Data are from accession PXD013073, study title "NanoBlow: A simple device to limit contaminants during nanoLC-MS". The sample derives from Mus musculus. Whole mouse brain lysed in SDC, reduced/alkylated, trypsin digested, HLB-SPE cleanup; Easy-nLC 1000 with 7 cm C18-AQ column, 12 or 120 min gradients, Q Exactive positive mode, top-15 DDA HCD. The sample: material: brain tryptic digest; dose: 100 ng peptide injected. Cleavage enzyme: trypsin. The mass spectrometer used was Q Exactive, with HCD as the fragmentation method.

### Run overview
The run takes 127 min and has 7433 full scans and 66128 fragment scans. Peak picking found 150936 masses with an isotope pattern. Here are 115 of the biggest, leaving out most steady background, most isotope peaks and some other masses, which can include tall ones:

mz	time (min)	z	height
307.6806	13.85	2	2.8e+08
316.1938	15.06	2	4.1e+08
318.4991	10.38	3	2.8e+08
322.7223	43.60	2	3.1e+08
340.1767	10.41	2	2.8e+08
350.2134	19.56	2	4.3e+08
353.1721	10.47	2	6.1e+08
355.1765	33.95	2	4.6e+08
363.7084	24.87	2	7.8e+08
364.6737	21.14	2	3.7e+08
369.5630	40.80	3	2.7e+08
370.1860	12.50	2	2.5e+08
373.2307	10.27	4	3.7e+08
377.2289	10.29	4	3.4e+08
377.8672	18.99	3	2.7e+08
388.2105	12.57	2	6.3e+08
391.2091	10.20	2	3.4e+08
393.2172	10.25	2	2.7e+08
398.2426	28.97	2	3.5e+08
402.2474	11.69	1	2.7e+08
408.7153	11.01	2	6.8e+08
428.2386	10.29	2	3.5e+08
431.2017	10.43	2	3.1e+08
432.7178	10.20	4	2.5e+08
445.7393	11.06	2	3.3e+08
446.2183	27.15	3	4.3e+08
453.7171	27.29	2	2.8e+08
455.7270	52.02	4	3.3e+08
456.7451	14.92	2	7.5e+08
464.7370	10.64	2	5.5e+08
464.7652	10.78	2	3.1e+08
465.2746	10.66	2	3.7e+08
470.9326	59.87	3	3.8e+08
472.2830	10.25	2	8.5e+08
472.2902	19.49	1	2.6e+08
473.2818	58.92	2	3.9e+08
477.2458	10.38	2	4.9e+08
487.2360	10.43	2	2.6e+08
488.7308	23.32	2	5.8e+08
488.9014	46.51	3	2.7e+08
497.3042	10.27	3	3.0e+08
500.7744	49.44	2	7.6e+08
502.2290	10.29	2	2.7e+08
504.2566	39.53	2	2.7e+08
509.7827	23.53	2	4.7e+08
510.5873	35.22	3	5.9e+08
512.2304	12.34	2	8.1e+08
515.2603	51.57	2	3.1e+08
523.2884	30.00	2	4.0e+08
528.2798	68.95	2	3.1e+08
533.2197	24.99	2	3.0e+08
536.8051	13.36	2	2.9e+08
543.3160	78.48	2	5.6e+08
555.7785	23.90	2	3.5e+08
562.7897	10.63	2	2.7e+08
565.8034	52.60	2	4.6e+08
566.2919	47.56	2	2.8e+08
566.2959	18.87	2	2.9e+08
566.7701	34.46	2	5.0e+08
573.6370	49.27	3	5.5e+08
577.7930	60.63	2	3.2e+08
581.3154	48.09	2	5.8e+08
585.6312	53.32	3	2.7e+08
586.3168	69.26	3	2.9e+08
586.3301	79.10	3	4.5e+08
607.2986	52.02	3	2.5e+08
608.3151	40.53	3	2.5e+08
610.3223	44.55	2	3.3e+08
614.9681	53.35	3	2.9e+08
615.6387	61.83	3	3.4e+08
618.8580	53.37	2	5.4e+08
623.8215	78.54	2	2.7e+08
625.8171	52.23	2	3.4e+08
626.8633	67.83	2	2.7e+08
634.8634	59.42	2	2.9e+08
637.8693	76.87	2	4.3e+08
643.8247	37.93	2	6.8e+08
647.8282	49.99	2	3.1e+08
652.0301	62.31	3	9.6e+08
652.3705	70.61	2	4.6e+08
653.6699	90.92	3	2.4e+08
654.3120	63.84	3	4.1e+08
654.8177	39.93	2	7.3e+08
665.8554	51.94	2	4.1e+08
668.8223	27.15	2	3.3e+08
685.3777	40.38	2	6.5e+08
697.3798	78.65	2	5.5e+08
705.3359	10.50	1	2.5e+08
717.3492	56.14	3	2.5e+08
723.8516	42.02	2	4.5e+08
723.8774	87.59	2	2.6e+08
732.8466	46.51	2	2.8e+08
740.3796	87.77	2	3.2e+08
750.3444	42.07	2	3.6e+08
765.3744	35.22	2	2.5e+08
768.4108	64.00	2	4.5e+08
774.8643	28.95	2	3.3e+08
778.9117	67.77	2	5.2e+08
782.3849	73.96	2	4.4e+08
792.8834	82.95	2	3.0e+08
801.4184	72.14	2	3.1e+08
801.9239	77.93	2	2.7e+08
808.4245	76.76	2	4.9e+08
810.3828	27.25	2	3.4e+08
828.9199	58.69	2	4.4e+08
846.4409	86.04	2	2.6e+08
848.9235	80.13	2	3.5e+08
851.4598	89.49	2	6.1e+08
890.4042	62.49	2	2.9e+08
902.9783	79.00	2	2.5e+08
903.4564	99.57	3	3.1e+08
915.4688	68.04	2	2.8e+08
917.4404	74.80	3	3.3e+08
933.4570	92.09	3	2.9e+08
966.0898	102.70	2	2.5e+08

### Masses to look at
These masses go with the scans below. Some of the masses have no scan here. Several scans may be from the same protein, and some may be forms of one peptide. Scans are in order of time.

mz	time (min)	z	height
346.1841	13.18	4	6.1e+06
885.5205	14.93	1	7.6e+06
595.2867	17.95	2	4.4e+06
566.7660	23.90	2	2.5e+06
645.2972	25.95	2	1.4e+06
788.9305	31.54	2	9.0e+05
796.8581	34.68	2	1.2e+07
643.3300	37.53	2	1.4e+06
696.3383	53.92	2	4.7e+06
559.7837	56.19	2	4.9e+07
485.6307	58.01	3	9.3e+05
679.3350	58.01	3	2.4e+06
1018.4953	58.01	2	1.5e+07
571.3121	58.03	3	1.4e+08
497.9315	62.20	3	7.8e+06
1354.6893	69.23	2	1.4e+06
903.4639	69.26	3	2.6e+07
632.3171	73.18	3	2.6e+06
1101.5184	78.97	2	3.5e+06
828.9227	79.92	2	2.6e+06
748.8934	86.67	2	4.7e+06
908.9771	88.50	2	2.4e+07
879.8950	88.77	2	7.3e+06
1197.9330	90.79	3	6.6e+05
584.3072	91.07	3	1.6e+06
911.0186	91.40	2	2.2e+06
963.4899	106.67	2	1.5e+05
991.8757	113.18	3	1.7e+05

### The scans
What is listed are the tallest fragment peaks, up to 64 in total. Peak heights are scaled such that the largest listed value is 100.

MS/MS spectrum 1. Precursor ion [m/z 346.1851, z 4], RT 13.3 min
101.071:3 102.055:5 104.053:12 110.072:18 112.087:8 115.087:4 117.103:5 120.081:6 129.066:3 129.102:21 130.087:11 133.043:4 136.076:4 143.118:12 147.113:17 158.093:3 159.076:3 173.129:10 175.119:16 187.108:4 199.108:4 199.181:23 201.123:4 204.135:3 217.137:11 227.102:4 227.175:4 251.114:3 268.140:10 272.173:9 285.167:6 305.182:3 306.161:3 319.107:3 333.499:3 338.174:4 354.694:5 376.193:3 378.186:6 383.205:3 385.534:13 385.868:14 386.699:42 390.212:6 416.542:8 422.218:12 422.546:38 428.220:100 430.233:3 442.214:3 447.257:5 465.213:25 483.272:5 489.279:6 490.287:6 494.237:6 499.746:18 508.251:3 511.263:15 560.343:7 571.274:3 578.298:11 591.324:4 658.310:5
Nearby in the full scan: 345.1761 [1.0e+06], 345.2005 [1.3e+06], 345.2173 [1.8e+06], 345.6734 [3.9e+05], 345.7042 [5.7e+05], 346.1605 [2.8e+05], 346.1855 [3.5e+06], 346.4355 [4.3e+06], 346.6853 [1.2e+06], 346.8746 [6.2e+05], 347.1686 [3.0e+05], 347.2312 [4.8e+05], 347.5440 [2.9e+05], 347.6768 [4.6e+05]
Fragment annotation: 175.119 is y1, 272.173 is y2, 338.174 is y5++, 386.699 is y6++, 499.746 is y8++, 333.499 is y8+++, 385.534 is y9+++, 428.220 is y10+++, 158.093 is y1-NH3, 571.274 is y4-NH3, 658.310 is y5-NH3, 378.186 is y6-NH3++, 442.214 is y7-H2O++, 383.205 is RPE internal, 511.263 is QRPE internal, 101.071 is immonium Q, 102.055 is immonium E, 112.087 is immonium R-NH3, 133.043 is immonium C(cam), 385.868 is y9+++ isotope
Best candidate: VQRPEPSC(+57.02)RPR
Conf.: 99%
From: Microtubule-associated protein 6 (Map6, Q7TSJ2)

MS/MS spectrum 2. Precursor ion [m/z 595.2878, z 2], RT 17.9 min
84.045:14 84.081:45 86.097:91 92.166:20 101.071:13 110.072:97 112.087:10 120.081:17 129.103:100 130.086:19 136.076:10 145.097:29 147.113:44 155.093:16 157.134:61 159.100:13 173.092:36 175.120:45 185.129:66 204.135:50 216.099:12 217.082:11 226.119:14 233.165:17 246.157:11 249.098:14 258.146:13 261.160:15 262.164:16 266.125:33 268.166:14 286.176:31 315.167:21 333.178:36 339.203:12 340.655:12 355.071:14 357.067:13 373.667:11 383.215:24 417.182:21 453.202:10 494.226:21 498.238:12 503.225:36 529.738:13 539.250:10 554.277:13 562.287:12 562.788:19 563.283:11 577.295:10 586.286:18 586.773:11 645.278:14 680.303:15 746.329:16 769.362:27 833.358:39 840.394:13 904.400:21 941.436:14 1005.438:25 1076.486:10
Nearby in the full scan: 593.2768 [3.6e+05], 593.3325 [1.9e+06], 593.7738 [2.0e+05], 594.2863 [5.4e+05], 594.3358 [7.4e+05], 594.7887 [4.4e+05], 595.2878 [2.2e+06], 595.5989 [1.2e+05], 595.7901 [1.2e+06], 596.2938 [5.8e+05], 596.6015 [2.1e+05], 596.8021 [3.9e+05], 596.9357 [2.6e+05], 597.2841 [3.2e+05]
Fragment annotation: 175.120 is y1, 246.157 is y2, 383.215 is y3, 498.238 is y4, 645.278 is y5, 746.329 is y6, 373.667 is y6++, 833.358 is y7, 417.182 is y7++, 904.400 is y8, 1005.438 is y9, 503.225 is y9++, 1076.486 is y10, 185.129 is b2, 286.176 is b3, 769.362 is y7-CH4SO, 840.394 is y8-CH4SO, 494.226 is y9-H2O++, 529.738 is y10-H2O++, 268.166 is b3-H2O, 339.203 is b4-H2O, 157.134 is a2, 563.283 is precursor-CH4SO++, 586.286 is precursor-H2O++, 586.773 is precursor-NH3++, 145.097 is AT-CO internal, 173.092 is AT internal, 86.097 is immonium L/I, 110.072 is immonium H, 112.087 is immonium R-NH3
Best candidate: LATASTM(+15.99)DHAR
Conf.: 99%
From: Isoform 4 of Myelin basic protein (Mbp, P04370-4) (or a close relative)

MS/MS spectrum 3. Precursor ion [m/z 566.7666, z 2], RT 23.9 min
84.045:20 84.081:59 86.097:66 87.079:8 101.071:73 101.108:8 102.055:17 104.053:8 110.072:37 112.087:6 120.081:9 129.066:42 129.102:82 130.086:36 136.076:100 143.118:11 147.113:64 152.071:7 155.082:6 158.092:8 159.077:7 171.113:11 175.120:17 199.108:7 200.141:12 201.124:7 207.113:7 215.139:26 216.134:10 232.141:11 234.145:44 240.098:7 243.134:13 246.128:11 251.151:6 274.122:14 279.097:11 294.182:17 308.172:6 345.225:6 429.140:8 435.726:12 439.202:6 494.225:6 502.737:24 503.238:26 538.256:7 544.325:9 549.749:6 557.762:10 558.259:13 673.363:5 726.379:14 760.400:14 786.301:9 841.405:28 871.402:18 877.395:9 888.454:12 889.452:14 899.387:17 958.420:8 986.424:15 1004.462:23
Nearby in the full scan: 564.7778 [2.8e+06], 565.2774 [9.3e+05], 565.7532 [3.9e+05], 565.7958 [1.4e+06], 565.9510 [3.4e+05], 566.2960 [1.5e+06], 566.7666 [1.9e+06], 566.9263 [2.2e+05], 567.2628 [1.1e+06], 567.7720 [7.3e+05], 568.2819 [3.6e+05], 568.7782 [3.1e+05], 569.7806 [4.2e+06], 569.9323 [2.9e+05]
Fragment annotation: 147.113 is y1, 234.145 is y2, 841.405 is y8, 1004.462 is y9, 502.737 is y9++, 538.256 is y10++, 129.066 is b2, 429.140 is b4, 786.301 is b8, 899.387 is b9, 986.424 is b10, 129.102 is y1-H2O, 130.086 is y1-NH3, 216.134 is y2-H2O, 494.225 is y9-NH3++, 274.122 is b3-H2O, 101.071 is a2, 958.420 is a10, 557.762 is precursor-H2O++, 558.259 is precursor-NH3++, 159.077 is GT internal, 201.124 is LS internal, 215.139 is TL internal, 84.045 is immonium Q-NH3, 84.081 is immonium K-NH3, 86.097 is immonium L/I, 101.108 is immonium K, 136.076 is immonium Y, 503.238 is y9++ isotope
Best candidate: GAYDAQGTLSK and a sodium ion in place of a proton (+21.982 Da), position not fixed by the fragments
Conf.: 90%
From: Isoform 4 of Myelin basic protein (Mbp, P04370-4) (or a close relative)

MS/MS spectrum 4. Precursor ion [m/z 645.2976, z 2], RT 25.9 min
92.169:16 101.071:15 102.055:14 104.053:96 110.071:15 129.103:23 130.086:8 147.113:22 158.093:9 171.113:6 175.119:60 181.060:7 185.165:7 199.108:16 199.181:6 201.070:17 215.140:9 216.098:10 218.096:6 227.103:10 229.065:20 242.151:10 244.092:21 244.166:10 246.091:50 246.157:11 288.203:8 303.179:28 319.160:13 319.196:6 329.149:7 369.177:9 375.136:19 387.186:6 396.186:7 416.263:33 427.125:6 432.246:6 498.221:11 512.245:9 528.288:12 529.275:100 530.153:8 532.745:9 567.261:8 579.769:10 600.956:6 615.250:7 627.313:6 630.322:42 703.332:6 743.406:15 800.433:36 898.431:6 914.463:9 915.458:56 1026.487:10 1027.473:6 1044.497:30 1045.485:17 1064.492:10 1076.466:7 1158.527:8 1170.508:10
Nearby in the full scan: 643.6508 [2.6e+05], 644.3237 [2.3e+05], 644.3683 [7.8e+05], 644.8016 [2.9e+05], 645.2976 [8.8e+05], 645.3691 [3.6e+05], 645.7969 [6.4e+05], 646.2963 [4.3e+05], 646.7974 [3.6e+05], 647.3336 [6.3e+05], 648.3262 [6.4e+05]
Fragment annotation: 175.119 is y1, 303.179 is y2, 529.275 is y4, 630.322 is y5, 743.406 is y6, 800.433 is y7, 915.458 is y8, 1044.497 is y9, 1158.527 is y10, 579.769 is y10++, 246.091 is b2, 375.136 is b3, 158.093 is y1-NH3, 512.245 is y4-NH3, 898.431 is y8-NH3, 1026.487 is y9-H2O, 1027.473 is y9-NH3, 229.065 is b2-NH3, 530.153 is b5-NH3, 218.096 is a2, 171.113 is GL internal, 199.108 is TP internal, 215.140 is LT internal, 216.098 is NE-CO internal, 227.103 is PE internal, 244.092 is NE internal, 387.186 is DGLT internal, 101.071 is immonium Q, 102.055 is immonium E, 104.053 is immonium M
Best candidate: MNEDGLTPEQR
Conf.: 99%
From: Visinin-like protein 1 (Vsnl1, P62761)

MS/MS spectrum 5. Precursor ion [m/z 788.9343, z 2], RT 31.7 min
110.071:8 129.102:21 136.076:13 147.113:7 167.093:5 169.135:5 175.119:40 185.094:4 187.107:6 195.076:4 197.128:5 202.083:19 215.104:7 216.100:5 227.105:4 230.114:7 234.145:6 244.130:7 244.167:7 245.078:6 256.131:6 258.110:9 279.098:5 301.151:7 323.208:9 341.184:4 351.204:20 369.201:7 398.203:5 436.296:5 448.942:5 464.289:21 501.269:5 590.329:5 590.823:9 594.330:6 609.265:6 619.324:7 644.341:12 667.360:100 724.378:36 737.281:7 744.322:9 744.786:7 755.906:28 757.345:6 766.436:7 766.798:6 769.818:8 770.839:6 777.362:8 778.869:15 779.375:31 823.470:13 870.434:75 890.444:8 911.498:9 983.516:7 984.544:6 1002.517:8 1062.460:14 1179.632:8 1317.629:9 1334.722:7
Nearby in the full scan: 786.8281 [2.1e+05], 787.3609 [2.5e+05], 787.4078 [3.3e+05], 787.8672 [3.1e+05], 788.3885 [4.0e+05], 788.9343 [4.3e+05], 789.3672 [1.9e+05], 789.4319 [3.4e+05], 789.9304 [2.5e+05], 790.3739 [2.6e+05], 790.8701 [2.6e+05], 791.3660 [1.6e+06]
Fragment annotation: 175.119 is y1, 644.341 is y5, 870.434 is y7, 983.516 is y8, 1179.632 is y10, 590.329 is y10++, 667.360 is y12++, 244.130 is b2, 341.184 is b3, 398.203 is b4, 594.330 is b6, 227.105 is b2-NH3, 351.204 is PGPV internal, 464.289 is PGPVI internal
Best candidate: KDPGPVIPEPEKDR
Conf.: 90%
From: Microtubule-associated protein 6 (Map6, Q7TSJ2)

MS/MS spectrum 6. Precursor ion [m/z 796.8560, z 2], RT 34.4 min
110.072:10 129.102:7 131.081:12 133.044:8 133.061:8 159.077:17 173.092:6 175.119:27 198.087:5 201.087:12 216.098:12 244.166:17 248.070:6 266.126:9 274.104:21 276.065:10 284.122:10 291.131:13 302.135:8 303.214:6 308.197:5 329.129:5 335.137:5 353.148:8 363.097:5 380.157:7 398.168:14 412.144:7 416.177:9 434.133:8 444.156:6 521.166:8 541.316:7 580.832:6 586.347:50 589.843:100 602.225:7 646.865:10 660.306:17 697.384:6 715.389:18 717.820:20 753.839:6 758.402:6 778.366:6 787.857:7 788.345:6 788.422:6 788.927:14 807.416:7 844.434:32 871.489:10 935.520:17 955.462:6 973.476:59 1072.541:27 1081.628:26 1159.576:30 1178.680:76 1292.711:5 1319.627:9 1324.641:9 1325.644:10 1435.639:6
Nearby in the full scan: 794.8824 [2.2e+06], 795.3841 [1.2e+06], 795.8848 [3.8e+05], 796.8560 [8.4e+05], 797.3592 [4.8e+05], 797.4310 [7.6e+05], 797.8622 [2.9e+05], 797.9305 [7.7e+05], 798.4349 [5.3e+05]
Fragment annotation: 175.119 is y1, 303.214 is y2, 586.347 is y4, 715.389 is y5, 844.434 is y6, 973.476 is y7, 1072.541 is y8, 1159.576 is y9, 660.306 is y10++, 717.820 is y11++, 159.077 is b2, 274.104 is b3, 434.133 is b4, 521.166 is b5, 697.384 is y5-H2O, 955.462 is y7-H2O, 602.225 is b6-H2O, 131.081 is a2, 787.857 is precursor-H2O++, 788.345 is precursor-NH3++, 248.070 is C(+57.02)S internal, 276.065 is DC(+57.02) internal, 363.097 is DC(+57.02)S internal, 133.044 is immonium C(cam)
Best candidate: SADC(+57.02)SVEEEPWKR
Conf.: 99%
From: Excitatory amino acid transporter 2 (Slc1a2, P43006)
Another precursor seems to contribute: EATNPPIIQEEKPK [z=2] - 201.087 is b2, 244.166 is y2, 302.135 is b3, 416.177 is b4, 758.402 is y6, 871.489 is y7, 1081.628 is y9, 1178.680 is y10

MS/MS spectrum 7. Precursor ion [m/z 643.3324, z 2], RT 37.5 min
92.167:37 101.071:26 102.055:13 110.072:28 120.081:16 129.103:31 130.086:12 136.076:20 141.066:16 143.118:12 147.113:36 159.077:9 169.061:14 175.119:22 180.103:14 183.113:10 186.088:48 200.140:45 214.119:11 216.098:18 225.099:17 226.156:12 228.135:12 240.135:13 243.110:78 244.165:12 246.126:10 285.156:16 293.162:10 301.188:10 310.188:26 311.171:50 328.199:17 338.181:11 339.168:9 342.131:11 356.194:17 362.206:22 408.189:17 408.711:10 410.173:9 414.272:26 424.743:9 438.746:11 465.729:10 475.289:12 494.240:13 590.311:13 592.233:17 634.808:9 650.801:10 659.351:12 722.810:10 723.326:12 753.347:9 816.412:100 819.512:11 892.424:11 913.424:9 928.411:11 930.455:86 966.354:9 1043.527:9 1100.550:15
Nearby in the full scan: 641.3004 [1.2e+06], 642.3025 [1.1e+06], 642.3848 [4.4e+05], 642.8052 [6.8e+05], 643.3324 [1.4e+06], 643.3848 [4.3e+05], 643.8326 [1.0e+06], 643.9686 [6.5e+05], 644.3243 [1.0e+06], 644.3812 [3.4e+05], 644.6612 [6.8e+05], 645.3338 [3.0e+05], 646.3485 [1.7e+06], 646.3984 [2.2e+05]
Fragment annotation: 147.113 is y1, 362.206 is y3, 475.289 is y4, 590.311 is y5, 816.412 is y7, 408.711 is y7++, 930.455 is y8, 465.729 is y8++, 1043.527 is y9, 1100.550 is y10, 186.088 is b2, 243.110 is b3, 356.194 is b4, 129.103 is y1-H2O, 130.086 is y1-NH3, 913.424 is y8-NH3, 169.061 is b2-NH3, 225.099 is b3-H2O, 338.181 is b4-H2O, 339.168 is b4-NH3, 328.199 is a4, 634.808 is precursor-NH3++, 200.140 is IN-CO internal, 216.098 is SQ internal, 228.135 is IN internal, 285.156 is NGI internal, 342.131 is PED internal, 101.071 is immonium Q, 102.055 is immonium E
Best candidate: ANGINPEDLSQK
Conf.: 90%
From: Amyloid-beta A4 precursor protein-binding family A member 1 (Apba1, B2RUJ5) (or a close relative)

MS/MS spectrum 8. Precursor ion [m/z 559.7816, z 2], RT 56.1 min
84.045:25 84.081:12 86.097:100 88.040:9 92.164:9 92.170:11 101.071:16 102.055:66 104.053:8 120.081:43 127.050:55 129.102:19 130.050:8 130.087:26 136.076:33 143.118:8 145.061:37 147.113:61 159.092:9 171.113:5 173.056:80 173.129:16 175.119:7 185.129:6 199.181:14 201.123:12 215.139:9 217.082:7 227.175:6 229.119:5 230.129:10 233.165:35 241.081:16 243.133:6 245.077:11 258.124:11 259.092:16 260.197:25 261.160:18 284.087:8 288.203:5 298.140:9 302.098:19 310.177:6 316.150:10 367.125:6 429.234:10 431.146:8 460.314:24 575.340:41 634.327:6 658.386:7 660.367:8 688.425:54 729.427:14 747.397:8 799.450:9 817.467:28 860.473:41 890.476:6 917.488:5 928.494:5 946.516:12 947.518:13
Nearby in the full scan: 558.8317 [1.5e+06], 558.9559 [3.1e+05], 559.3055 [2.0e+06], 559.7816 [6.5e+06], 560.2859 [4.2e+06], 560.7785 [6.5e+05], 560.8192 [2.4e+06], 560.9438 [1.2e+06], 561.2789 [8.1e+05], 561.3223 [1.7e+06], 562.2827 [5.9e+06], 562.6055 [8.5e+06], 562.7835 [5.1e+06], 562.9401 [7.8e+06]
Fragment annotation: 147.113 is y1, 260.197 is y2, 460.314 is y4, 575.340 is y5, 688.425 is y6, 817.467 is y7, 946.516 is y8, 173.056 is b2, 302.098 is b3, 431.146 is b4, 129.102 is y1-H2O, 130.087 is y1-NH3, 799.450 is y7-H2O, 928.494 is y8-H2O, 284.087 is b3-H2O, 145.061 is a2, 173.129 is SL-CO internal, 199.181 is LI-CO internal, 201.123 is SL internal, 215.139 is EL-CO internal, 217.082 is DE-CO internal, 227.175 is LI internal, 229.119 is LD internal, 241.081 is EE-H2O internal, 243.133 is EL internal, 245.077 is DE internal, 259.092 is EE internal, 298.140 is LDS-H2O internal, 316.150 is LDS internal, 429.234 is LDSL internal, 84.045 is immonium E-H2O, 84.081 is immonium K-NH3, 86.097 is immonium L/I, 88.040 is immonium D, 102.055 is immonium E, 947.518 is y8 isotope
Best candidate: GDEELDSLIK
Conf.: 99%
From: Histone H2A.Z (H2az1, P0C0S6) (or a close relative)

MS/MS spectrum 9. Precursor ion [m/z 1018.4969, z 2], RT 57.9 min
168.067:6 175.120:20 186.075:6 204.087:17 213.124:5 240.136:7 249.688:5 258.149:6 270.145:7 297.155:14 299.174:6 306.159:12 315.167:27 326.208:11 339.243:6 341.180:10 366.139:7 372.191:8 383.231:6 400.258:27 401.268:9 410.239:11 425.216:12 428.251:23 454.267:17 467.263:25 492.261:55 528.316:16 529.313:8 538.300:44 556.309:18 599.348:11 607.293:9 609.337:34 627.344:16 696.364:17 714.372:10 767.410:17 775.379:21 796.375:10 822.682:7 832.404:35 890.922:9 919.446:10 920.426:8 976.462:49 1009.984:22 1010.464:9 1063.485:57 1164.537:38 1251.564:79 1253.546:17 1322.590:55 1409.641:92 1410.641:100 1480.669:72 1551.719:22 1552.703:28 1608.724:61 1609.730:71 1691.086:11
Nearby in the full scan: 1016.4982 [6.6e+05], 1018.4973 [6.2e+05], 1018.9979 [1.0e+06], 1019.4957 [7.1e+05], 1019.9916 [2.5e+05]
Fragment annotation: 175.120 is y1, 306.159 is y2, 492.261 is y4, 607.293 is y5, 775.379 is y7, 832.404 is y8, 919.446 is y9, 976.462 is y10, 1063.485 is y11, 1164.537 is y12, 1251.564 is y13, 1322.590 is y14, 1409.641 is y15, 1480.669 is y16, 1551.719 is y17, 1608.724 is y18, 258.149 is b3, 315.167 is b4, 428.251 is b5, 556.309 is b7, 627.344 is b8, 714.372 is b9, 240.136 is b3-H2O, 297.155 is b4-H2O, 410.239 is b5-H2O, 467.263 is b6-H2O, 538.300 is b7-H2O, 609.337 is b8-H2O, 696.364 is b9-H2O, 767.410 is b10-H2O, 400.258 is a5, 528.316 is a7, 1009.984 is precursor-NH3++, 299.174 is GLGA internal, 1410.641 is y15 isotope, 1609.730 is y18 isotope
Best candidate: SGLGLGAASASTSGSGPADSVMR
Conf.: 99%
From: Microtubule-associated protein 6 (Map6, Q7TSJ2)

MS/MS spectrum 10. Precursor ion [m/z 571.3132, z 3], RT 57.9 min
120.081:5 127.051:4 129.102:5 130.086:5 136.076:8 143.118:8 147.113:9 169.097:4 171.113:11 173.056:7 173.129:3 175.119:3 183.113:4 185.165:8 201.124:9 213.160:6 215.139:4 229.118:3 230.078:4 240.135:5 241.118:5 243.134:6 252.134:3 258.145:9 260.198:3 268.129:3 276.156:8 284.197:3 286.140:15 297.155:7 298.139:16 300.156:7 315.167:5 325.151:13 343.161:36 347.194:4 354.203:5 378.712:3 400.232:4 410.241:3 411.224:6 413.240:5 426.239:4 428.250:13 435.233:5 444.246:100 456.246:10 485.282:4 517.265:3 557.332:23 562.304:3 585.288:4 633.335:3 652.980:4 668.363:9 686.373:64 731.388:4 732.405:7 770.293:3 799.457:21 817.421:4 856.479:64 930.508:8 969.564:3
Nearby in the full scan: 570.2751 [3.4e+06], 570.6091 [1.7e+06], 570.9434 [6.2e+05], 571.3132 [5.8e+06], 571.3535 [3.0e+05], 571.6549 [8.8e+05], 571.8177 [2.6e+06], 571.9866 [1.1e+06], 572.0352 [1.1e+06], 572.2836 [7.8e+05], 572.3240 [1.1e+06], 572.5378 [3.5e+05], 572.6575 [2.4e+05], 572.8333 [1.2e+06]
Fragment annotation: none
Best candidate: no confident match

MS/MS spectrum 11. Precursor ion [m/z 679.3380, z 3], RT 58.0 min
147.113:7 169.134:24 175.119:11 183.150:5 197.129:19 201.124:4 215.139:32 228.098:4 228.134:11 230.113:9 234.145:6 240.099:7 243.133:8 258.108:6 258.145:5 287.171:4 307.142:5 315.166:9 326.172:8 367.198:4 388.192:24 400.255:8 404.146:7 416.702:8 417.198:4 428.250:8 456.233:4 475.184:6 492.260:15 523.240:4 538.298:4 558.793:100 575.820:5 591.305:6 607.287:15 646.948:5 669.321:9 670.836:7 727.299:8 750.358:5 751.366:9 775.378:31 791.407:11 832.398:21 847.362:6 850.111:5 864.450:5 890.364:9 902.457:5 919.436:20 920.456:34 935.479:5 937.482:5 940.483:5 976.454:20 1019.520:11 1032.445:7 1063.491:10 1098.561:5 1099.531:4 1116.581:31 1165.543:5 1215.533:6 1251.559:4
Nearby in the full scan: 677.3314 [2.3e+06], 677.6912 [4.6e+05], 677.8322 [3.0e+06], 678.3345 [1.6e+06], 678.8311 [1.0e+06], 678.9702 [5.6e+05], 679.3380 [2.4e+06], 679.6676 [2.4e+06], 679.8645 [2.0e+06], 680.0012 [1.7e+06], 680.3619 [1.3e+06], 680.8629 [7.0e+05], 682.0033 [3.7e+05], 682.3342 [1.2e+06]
Same neutral mass as scan 9, at another charge and at about the same time. Shared peaks include scan 9's y4, y5, y7, y8, y9, y10, y11 and y13.
Fragment annotation: 175.119 is y1, 492.260 is y4, 607.287 is y5, 775.378 is y7, 388.192 is y7++, 832.398 is y8, 416.702 is y8++, 919.436 is y9, 976.454 is y10, 1063.491 is y11, 1251.559 is y13, 258.145 is b3, 315.166 is b4, 428.250 is b5, 523.240 is y11-H2O++, 538.298 is b7-H2O, 1099.531 is b14-H2O, 287.171 is a4, 400.255 is a5, 228.134 is GLG internal, 230.113 is AAS internal
Best candidate: SGLGLGAASASTSGSGPADSVMR
Conf.: 99%
From: Microtubule-associated protein 6 (Map6, Q7TSJ2)

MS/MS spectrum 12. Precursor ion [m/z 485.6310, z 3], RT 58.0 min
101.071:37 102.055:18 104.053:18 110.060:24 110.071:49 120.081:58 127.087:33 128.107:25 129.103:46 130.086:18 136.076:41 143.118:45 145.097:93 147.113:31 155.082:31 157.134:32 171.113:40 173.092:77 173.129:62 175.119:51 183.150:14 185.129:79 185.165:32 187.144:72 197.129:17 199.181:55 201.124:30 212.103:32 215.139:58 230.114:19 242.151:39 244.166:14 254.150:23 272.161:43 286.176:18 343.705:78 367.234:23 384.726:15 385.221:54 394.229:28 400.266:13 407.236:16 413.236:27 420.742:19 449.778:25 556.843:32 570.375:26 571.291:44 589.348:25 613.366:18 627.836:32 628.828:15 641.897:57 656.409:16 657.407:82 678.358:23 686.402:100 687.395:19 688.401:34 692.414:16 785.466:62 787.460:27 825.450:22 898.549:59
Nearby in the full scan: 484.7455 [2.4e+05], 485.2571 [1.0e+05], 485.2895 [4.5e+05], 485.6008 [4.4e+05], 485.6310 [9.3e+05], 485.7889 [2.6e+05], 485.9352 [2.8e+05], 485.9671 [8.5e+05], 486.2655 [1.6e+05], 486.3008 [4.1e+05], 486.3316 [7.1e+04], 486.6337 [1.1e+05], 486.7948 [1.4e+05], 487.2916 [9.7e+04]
Fragment annotation: 147.113 is y1, 244.166 is y2, 400.266 is y3, 570.375 is y5, 657.407 is y6, 785.466 is y7, 898.549 is y8, 449.778 is y8++, 556.843 is y10++, 641.897 is y12++, 692.414 is y13++, 173.092 is b2, 230.114 is b3, 129.103 is y1-H2O, 130.086 is y1-NH3, 384.726 is y7-NH3++, 155.082 is b2-H2O, 212.103 is b3-H2O, 145.097 is a2, 254.150 is TGL-H2O internal, 272.161 is TGL internal, 101.071 is immonium Q
Best candidate: ATGLTILQSGIRPK
Conf.: 99%
From: Receptor-type tyrosine-protein phosphatase N2 (Ptprn2, P80560)

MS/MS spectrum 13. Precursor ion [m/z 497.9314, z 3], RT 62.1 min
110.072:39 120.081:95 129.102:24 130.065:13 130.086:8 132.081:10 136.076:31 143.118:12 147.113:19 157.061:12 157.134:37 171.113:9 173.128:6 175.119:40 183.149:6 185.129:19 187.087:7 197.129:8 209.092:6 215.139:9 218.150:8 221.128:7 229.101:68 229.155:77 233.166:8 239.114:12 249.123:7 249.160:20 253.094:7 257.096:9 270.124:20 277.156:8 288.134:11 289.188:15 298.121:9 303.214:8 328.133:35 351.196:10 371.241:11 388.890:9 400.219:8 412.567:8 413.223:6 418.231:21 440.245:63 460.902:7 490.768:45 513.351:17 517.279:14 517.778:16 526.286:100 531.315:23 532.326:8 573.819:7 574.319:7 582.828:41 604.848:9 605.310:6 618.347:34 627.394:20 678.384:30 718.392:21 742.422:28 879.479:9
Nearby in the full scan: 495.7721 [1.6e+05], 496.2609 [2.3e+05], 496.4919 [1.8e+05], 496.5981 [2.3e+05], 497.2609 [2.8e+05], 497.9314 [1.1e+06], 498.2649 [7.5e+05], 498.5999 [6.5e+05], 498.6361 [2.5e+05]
Fragment annotation: 175.119 is y1, 303.214 is y2, 513.351 is y4, 627.394 is y5, 742.422 is y6, 879.479 is y7, 440.245 is y7++, 490.768 is y8++, 526.286 is y9++, 582.828 is y10++, 388.890 is y10+++, 618.347 is y11++, 412.567 is y11+++, 257.096 is b2, 328.133 is b3, 517.279 is y9-H2O++, 517.778 is y9-NH3++, 573.819 is y10-H2O++, 574.319 is y10-NH3++, 229.101 is a2, 157.134 is LA-CO internal, 185.129 is LA internal, 239.114 is TH internal, 253.094 is HD internal, 110.072 is immonium H
Best candidate: C(+39.99)LALATHDNPLKR
Conf.: 75%
From: Sarcoplasmic/endoplasmic reticulum calcium ATPase 2 (Atp2a2, O55143), if the peptide is right

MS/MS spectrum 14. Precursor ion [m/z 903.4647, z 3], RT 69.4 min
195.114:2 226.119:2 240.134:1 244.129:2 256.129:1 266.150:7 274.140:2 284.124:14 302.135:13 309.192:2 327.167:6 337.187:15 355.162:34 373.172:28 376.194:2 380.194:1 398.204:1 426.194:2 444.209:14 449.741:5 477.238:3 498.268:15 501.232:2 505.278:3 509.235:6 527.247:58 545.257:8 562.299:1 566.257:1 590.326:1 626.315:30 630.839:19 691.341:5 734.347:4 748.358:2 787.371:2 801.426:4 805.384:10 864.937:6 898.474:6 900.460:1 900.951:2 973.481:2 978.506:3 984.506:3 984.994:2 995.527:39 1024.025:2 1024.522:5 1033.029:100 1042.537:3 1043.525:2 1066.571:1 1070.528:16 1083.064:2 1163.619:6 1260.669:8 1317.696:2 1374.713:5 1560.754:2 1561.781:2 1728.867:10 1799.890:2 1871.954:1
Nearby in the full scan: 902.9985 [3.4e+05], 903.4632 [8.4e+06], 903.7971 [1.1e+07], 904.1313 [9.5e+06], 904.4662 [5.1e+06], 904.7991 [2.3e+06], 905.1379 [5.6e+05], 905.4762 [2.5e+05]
Fragment annotation: 376.194 is y3, 477.238 is y4, 590.326 is y5, 801.426 is y7, 898.474 is y8, 449.741 is y8++, 995.527 is y9, 498.268 is y9++, 1066.571 is y10, 1163.619 is y11, 1260.669 is y12, 630.839 is y12++, 1317.696 is y13, 1374.713 is y14, 1728.867 is y18, 864.937 is y18++, 1799.890 is y19, 900.460 is y19++, 984.506 is y21++, 1033.029 is y22++, 302.135 is b3, 373.172 is b4, 444.209 is b5, 545.257 is b6, 978.506 is y9-NH3, 1024.025 is y22-H2O++, 1024.522 is y22-NH3++, 284.124 is b3-H2O, 355.162 is b4-H2O, 426.194 is b5-H2O, 527.247 is b6-H2O, 626.315 is b7-H2O, 274.140 is a3, 195.114 is PP internal, 226.119 is PAG internal, 240.134 is PAA internal, 244.129 is ATA internal, 266.150 is PPA internal, 337.187 is PPAA internal, 505.278 is PPAAPA internal
Best candidate: (+42.01)-SATAATVPPAAPAGEGGPPAPPPNLTSNR
Conf.: 99%
From: Vesicle-associated membrane protein 2 (Vamp2, P63044)

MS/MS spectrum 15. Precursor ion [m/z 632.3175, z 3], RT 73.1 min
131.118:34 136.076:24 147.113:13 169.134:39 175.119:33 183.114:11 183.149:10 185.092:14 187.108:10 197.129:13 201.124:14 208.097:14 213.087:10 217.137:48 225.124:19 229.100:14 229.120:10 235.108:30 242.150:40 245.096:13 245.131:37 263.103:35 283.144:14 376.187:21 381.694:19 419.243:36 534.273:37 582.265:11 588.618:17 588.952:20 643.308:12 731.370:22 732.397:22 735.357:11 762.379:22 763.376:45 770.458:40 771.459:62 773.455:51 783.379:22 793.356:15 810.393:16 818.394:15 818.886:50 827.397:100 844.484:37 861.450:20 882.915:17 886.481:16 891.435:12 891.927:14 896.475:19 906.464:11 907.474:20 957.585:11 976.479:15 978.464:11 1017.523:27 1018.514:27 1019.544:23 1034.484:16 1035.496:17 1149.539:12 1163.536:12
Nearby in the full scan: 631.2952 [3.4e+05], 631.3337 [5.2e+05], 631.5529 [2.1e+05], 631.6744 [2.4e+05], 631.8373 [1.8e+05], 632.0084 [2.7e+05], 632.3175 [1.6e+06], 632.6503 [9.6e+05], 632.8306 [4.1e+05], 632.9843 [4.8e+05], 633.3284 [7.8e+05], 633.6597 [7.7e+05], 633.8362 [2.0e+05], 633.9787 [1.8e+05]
Fragment annotation: 175.119 is y1, 419.243 is y3, 534.273 is y4, 732.397 is y6, 861.450 is y7, 763.376 is y13++, 827.397 is y14++, 891.435 is y15++, 242.150 is b2, 1034.484 is b9, 1163.536 is b10, 818.394 is y14-H2O++, 818.886 is y14-NH3++, 882.915 is y15-NH3++, 225.124 is b2-NH3, 1035.496 is b9 isotope
Best candidate: LQQTQAQVDEVVDIMR and a sodium ion in place of a proton (+21.982 Da), position not fixed by the fragments
Conf.: 90%
From: Vesicle-associated membrane protein 2 (Vamp2, P63044)

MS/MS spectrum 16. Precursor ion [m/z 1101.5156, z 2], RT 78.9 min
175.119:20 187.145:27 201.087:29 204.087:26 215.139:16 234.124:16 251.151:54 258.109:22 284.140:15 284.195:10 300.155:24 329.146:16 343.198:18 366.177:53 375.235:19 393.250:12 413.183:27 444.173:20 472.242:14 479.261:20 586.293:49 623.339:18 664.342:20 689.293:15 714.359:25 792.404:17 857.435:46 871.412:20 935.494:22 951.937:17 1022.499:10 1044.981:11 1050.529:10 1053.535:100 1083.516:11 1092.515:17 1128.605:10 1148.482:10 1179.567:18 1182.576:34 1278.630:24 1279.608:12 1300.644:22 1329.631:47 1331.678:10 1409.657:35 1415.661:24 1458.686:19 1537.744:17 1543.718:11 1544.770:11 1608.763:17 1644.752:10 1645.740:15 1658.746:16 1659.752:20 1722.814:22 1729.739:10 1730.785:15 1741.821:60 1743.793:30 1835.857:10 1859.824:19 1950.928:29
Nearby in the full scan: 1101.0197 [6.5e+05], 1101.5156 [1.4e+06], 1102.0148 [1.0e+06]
Fragment annotation: 393.250 is y3, 623.339 is y5, 857.435 is y7, 1128.605 is y10, 1300.644 is y12, 1415.661 is y13, 1659.752 is y15, 1730.785 is y16, 1859.824 is y17, 215.139 is b2, 343.198 is b3, 472.242 is b4, 187.145 is a2, 1092.515 is precursor-H2O++
Best candidate: TIQEADQ(+0.98)DGDSAISFTEFVK
Conf.: 65%
Next best: TIQEADQDGDSAISFTEFVK with an M+1 precursor [15%]
A deamidated peptide is hard to tell from a heavier isotope of the unmodified one.
From: Calcineurin B homologous protein 1 (Chp1, P61022), if the peptide is right
Another precursor seems to contribute: AEVC(+57.02)PWEFEPLEQPNAER [z=2] - 175.119 is y1, 201.087 is b2, 300.155 is b3, 586.293 is y5, 714.359 is y6, 1053.535 is y9, 1148.482 is b9, 1182.576 is y10, 1458.686 is y12, 1741.821 is y14

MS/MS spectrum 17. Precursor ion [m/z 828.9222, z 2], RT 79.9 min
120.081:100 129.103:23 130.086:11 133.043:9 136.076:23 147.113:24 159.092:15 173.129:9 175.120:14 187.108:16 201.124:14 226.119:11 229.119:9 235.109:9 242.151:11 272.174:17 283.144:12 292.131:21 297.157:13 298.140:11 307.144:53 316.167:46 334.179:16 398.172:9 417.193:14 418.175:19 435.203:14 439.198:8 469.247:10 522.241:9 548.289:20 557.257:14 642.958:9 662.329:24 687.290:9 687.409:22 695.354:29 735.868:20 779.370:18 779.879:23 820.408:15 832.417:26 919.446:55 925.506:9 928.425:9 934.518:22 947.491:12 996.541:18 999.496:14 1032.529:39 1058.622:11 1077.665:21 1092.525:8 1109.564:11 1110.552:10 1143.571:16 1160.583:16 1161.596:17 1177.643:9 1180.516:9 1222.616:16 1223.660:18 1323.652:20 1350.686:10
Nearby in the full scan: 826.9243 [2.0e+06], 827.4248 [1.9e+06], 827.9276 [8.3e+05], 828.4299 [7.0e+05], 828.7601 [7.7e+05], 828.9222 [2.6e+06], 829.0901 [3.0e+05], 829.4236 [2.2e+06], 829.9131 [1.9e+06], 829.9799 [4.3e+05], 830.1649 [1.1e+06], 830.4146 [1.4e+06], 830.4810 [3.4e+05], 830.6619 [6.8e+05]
Fragment annotation: 147.113 is y1, 307.144 is y2, 435.203 is y3, 548.289 is y4, 695.354 is y5, 832.417 is y6, 919.446 is y7, 1032.529 is y8, 1160.583 is y9, 1323.652 is y10, 662.329 is y10++, 735.868 is y11++, 187.108 is b2, 334.179 is b3, 1222.616 is b10, 1350.686 is b11, 129.103 is y1-H2O, 130.086 is y1-NH3, 417.193 is y3-H2O, 418.175 is y3-NH3, 1143.571 is y9-NH3, 316.167 is b3-H2O, 1092.525 is b9-NH3, 820.408 is precursor-NH3++, 173.129 is LS-CO internal, 201.124 is LS internal, 235.109 is SF internal, 242.151 is QL internal, 292.131 is YQ internal, 398.172 is SFY internal, 439.198 is FYQ internal, 120.081 is immonium F, 133.043 is immonium C(cam), 136.076 is immonium Y, 1161.596 is y9 isotope
Best candidate: VSFYQLSHFLQC(+57.02)K
Conf.: 99%
From: Sarcoplasmic/endoplasmic reticulum calcium ATPase 2 (Atp2a2, O55143)

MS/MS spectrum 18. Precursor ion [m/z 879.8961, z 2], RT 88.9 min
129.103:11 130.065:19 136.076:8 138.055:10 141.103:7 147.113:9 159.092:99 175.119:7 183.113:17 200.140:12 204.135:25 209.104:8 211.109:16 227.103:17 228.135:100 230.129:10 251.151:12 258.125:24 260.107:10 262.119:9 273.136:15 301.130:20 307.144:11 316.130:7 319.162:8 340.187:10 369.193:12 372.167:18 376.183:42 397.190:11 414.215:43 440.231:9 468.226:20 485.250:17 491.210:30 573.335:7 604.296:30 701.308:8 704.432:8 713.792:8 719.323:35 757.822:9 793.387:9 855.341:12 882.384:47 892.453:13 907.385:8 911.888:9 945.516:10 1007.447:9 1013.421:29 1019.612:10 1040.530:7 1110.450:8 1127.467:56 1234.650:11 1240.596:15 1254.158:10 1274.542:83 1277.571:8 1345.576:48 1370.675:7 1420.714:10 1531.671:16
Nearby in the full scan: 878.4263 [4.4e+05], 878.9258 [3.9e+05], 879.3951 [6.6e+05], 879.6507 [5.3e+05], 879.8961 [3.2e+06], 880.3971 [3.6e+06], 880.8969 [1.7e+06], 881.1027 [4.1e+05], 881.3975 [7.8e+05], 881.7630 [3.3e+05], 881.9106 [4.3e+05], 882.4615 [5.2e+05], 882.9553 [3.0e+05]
Fragment annotation: 147.113 is y1, 204.135 is y2, 319.162 is y3, 376.183 is y4, 491.210 is y5, 604.296 is y6, 719.323 is y7, 882.384 is y8, 1013.421 is y9, 1127.467 is y10, 1274.542 is y11, 1345.576 is y12, 228.135 is b2, 414.215 is b3, 485.250 is b4, 129.103 is y1-H2O, 701.308 is y7-H2O, 1110.450 is y10-NH3, 757.822 is y13-NH3++, 211.109 is b2-NH3, 397.190 is b3-NH3, 468.226 is b4-NH3, 200.140 is a2, 230.129 is WA-CO internal, 258.125 is WA internal, 262.119 is FN internal, 273.136 is NW-CO internal, 301.130 is NW internal, 372.167 is NWA internal, 136.076 is immonium Y, 159.092 is immonium W
Best candidate: LNWAFNMYDLDGDGK
Conf.: 99%
From: Visinin-like protein 1 (Vsnl1, P62761)

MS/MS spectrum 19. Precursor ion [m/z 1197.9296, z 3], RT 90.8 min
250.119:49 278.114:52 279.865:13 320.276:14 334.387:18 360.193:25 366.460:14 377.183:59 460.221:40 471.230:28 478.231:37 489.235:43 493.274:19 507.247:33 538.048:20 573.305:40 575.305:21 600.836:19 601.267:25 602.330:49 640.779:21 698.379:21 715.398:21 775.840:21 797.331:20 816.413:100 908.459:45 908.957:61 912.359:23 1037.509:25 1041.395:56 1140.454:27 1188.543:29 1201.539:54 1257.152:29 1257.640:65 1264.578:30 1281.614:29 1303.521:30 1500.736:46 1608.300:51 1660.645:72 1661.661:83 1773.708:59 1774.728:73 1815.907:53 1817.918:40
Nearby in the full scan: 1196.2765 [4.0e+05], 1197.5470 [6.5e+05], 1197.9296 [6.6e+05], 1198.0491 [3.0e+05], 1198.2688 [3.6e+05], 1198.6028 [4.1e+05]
Fragment annotation: 816.413 is y14++, 1815.907 is y16, 908.459 is y16++, 1257.152 is y23++, 1500.736 is y27++, 278.114 is b2, 377.183 is b3, 478.231 is b4, 460.221 is b4-H2O, 573.305 is b5-H2O, 250.119 is a2, 908.957 is y16++ isotope
Best candidate: NYVTIMQNNPLTSGLEPSPPQC(+57.02)DYIRPSLTGK with an M+1 precursor
Conf.: 45%
Next best: NYVTIMQN(+0.98)NPLTSGLEPSPPQC(+57.02)DYIRPSLTGK [5%]; NYVTIMQNN(+0.98)PLTSGLEPSPPQC(+57.02)DYIRPSLTGK [5%]
A deamidated peptide is hard to tell from a heavier isotope of the unmodified one.
From: SH2/SH3 adapter protein Nck1 (Nck1, Q99M51), if the peptide is right

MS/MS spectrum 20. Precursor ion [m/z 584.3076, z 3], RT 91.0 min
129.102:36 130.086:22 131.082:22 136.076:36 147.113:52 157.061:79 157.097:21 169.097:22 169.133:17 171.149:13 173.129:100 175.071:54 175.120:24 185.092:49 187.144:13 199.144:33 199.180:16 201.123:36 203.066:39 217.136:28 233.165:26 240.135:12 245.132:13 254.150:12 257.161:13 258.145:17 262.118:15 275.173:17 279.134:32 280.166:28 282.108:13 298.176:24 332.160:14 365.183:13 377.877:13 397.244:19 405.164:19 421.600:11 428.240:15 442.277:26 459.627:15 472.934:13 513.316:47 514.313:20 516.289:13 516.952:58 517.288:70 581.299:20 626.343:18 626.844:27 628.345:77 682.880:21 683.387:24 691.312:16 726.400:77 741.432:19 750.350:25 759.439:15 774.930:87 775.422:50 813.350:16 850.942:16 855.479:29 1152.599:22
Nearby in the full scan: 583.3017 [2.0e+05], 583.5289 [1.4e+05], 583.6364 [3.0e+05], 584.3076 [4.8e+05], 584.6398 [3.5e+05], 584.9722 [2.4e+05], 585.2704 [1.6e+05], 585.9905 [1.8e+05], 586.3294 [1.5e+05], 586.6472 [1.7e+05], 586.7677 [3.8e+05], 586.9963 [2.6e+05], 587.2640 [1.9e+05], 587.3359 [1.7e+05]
Fragment annotation: 147.113 is y1, 275.173 is y2, 813.350 is y6, 1152.599 is y9, 626.343 is y10++, 682.880 is y11++, 726.400 is y12++, 774.930 is y13++, 516.952 is y13+++, 203.066 is b2, 129.102 is y1-H2O, 130.086 is y1-NH3, 257.161 is y2-H2O, 258.145 is y2-NH3, 282.108 is b3-H2O, 581.299 is b6-H2O, 175.071 is a2, 280.166 is PSI-H2O internal, 298.176 is PSI internal, 397.244 is PSIV internal, 517.288 is y13+++ isotope, 626.844 is y10++ isotope, 683.387 is y11++ isotope
Best candidate: SDPSIVLLLQC(+57.02)DIQK with a sodium ion in place of a proton (+21.982 Da); the site is not settled
Conf.: 90%
From: Visinin-like protein 1 (Vsnl1, P62761)

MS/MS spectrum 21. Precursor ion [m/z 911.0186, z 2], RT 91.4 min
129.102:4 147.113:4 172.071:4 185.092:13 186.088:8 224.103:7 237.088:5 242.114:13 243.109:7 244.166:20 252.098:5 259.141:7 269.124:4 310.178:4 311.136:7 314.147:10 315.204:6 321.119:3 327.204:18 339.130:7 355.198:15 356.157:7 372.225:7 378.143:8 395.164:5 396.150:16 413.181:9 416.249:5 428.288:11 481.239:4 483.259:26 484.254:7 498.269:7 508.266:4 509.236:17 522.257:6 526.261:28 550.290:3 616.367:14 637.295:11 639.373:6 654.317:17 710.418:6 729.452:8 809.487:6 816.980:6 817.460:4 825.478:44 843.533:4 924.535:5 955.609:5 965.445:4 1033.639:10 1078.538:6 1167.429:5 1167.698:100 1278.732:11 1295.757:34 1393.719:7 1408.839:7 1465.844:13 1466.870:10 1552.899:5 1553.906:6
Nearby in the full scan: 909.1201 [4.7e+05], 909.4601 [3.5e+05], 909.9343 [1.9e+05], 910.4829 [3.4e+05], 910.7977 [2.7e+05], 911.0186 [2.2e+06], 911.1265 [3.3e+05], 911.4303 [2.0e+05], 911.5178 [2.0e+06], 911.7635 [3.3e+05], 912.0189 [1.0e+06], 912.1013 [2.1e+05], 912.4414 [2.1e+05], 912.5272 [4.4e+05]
Fragment annotation: 147.113 is y1, 244.166 is y2, 315.204 is y3, 416.249 is y4, 616.367 is y6, 729.452 is y7, 955.609 is y9, 1167.698 is y11, 1295.757 is y12, 1408.839 is y13, 1552.899 is y15, 825.478 is y16++, 172.071 is b2, 269.124 is b3, 356.157 is b4, 413.181 is b5, 526.261 is b6, 654.317 is b7, 129.102 is y1-H2O, 1278.732 is y12-NH3, 639.373 is y12-H2O++, 252.098 is b3-NH3, 339.130 is b4-NH3, 395.164 is b5-H2O, 396.150 is b5-NH3, 509.236 is b6-NH3, 637.295 is b7-NH3, 498.269 is a6, 185.092 is PS internal, 224.103 is PSG-H2O internal, 242.114 is PSG internal, 355.198 is PSGI internal, 483.259 is PSGIQ internal, 1553.906 is y15 isotope
Best candidate: GNPSGIQPDLLISLTAPK
Conf.: 98%
From: NAD(P)H-hydrate epimerase (Naxe, Q8K4Z3)

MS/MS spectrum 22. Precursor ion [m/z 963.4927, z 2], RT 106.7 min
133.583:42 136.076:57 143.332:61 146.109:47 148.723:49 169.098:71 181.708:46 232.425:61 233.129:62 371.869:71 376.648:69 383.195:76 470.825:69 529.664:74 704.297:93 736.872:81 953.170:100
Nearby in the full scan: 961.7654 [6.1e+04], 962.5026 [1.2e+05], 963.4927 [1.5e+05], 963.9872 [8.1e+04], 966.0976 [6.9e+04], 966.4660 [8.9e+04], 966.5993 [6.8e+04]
Fragment annotation: none
Best candidate: unknown

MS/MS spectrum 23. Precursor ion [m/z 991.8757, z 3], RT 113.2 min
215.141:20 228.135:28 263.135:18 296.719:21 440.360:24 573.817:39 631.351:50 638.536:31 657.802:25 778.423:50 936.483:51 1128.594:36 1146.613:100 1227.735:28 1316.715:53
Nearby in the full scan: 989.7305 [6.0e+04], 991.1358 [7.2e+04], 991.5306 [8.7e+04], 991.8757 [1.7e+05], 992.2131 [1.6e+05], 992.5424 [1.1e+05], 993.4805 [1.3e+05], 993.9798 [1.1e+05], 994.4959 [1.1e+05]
Fragment annotation: 936.483 is y8, 1146.613 is y10, 573.817 is y10++, 1316.715 is y12, 228.135 is b2, 1128.594 is y10-H2O
Best candidate: LNIGDQIMSINGTSLVGLPLSTC(+57.02)QSIIK with an M+1 precursor
Conf.: 40%
Next best: LNIGDQIMSIN(+0.98)GTSLVGLPLSTC(+57.02)QSIIK [15%]
A deamidated peptide is hard to tell from a heavier isotope of the unmodified one.
From: Amyloid-beta A4 precursor protein-binding family A member 1 (Apba1, B2RUJ5), if the peptide is right

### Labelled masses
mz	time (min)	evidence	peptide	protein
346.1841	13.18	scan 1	VQRPEPSC(+57.02)RPR	Map6
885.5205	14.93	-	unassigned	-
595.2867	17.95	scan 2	LATASTM(+15.99)DHAR	Mbp (or a close relative)
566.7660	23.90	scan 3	GAYDAQGTLSK plus a sodium ion in place of a proton (+21.982 Da), site not determined	Mbp (or a close relative)
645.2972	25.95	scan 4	MNEDGLTPEQR	Vsnl1
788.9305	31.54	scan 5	KDPGPVIPEPEKDR	Map6
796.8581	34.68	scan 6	SADC(+57.02)SVEEEPWKR	Slc1a2
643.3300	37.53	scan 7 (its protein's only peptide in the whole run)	ANGINPEDLSQK	Apba1 (or a close relative) (rests on one peptide)
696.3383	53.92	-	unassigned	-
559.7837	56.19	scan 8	GDEELDSLIK	H2az1 (or a close relative)
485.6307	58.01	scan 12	ATGLTILQSGIRPK	Ptprn2
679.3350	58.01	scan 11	SGLGLGAASASTSGSGPADSVMR	Map6
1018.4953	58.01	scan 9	SGLGLGAASASTSGSGPADSVMR	Map6
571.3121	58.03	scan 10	unassigned	-
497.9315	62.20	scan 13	C(+39.99)LALATHDNPLKR (uncertain)	Atp2a2, if the peptide is right
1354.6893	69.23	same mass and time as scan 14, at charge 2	(+42.01)-SATAATVPPAAPAGEGGPPAPPPNLTSNR	Vamp2
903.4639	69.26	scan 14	(+42.01)-SATAATVPPAAPAGEGGPPAPPPNLTSNR	Vamp2
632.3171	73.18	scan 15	LQQTQAQVDEVVDIMR and a sodium ion in place of a proton (+21.982 Da), position not fixed by the fragments	Vamp2
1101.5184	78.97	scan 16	TIQEADQ(+0.98)DGDSAISFTEFVK (uncertain)	Chp1, if the peptide is right
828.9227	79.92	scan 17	VSFYQLSHFLQC(+57.02)K	Atp2a2
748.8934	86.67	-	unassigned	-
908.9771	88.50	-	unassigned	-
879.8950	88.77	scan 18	LNWAFNMYDLDGDGK	Vsnl1
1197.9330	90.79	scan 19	NYVTIMQNNPLTSGLEPSPPQC(+57.02)DYIRPSLTGK with an M+1 precursor (only a guess)	Nck1, if the peptide is right
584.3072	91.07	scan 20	SDPSIVLLLQC(+57.02)DIQK with a sodium ion in place of a proton (+21.982 Da); the site is not settled	Vsnl1
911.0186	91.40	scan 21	GNPSGIQPDLLISLTAPK	Naxe
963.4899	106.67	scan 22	unassigned	-
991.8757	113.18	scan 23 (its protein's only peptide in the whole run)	LNIGDQIMSINGTSLVGLPLSTC(+57.02)QSIIK with an M+1 precursor (only a guess)	Apba1, if the peptide is right (rests on one peptide)

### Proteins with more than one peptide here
- Scans 1, 5, 9 and 11: 3 peptides of Microtubule-associated protein 6 (Map6, Q7TSJ2). These scans cover residues 98-120, 128-138 and 717-730 of its 906 residues.
- Scans 2 and 3: 2 peptides of Isoform 4 of Myelin basic protein (Mbp, P04370-4). These scans cover residues 14-24 and 167-177 of its 195 residues. Each could also come from a close relative.
- Scans 4, 18 and 20: 3 peptides of Visinin-like protein 1 (Vsnl1, P62761). These scans cover residues 101-115, 140-150 and 177-191 of its 191 residues.
- Scans 14 and 15: 2 peptides of Vesicle-associated membrane protein 2 (Vamp2, P63044). These scans cover residues 2-30 and 32-47 of its 116 residues.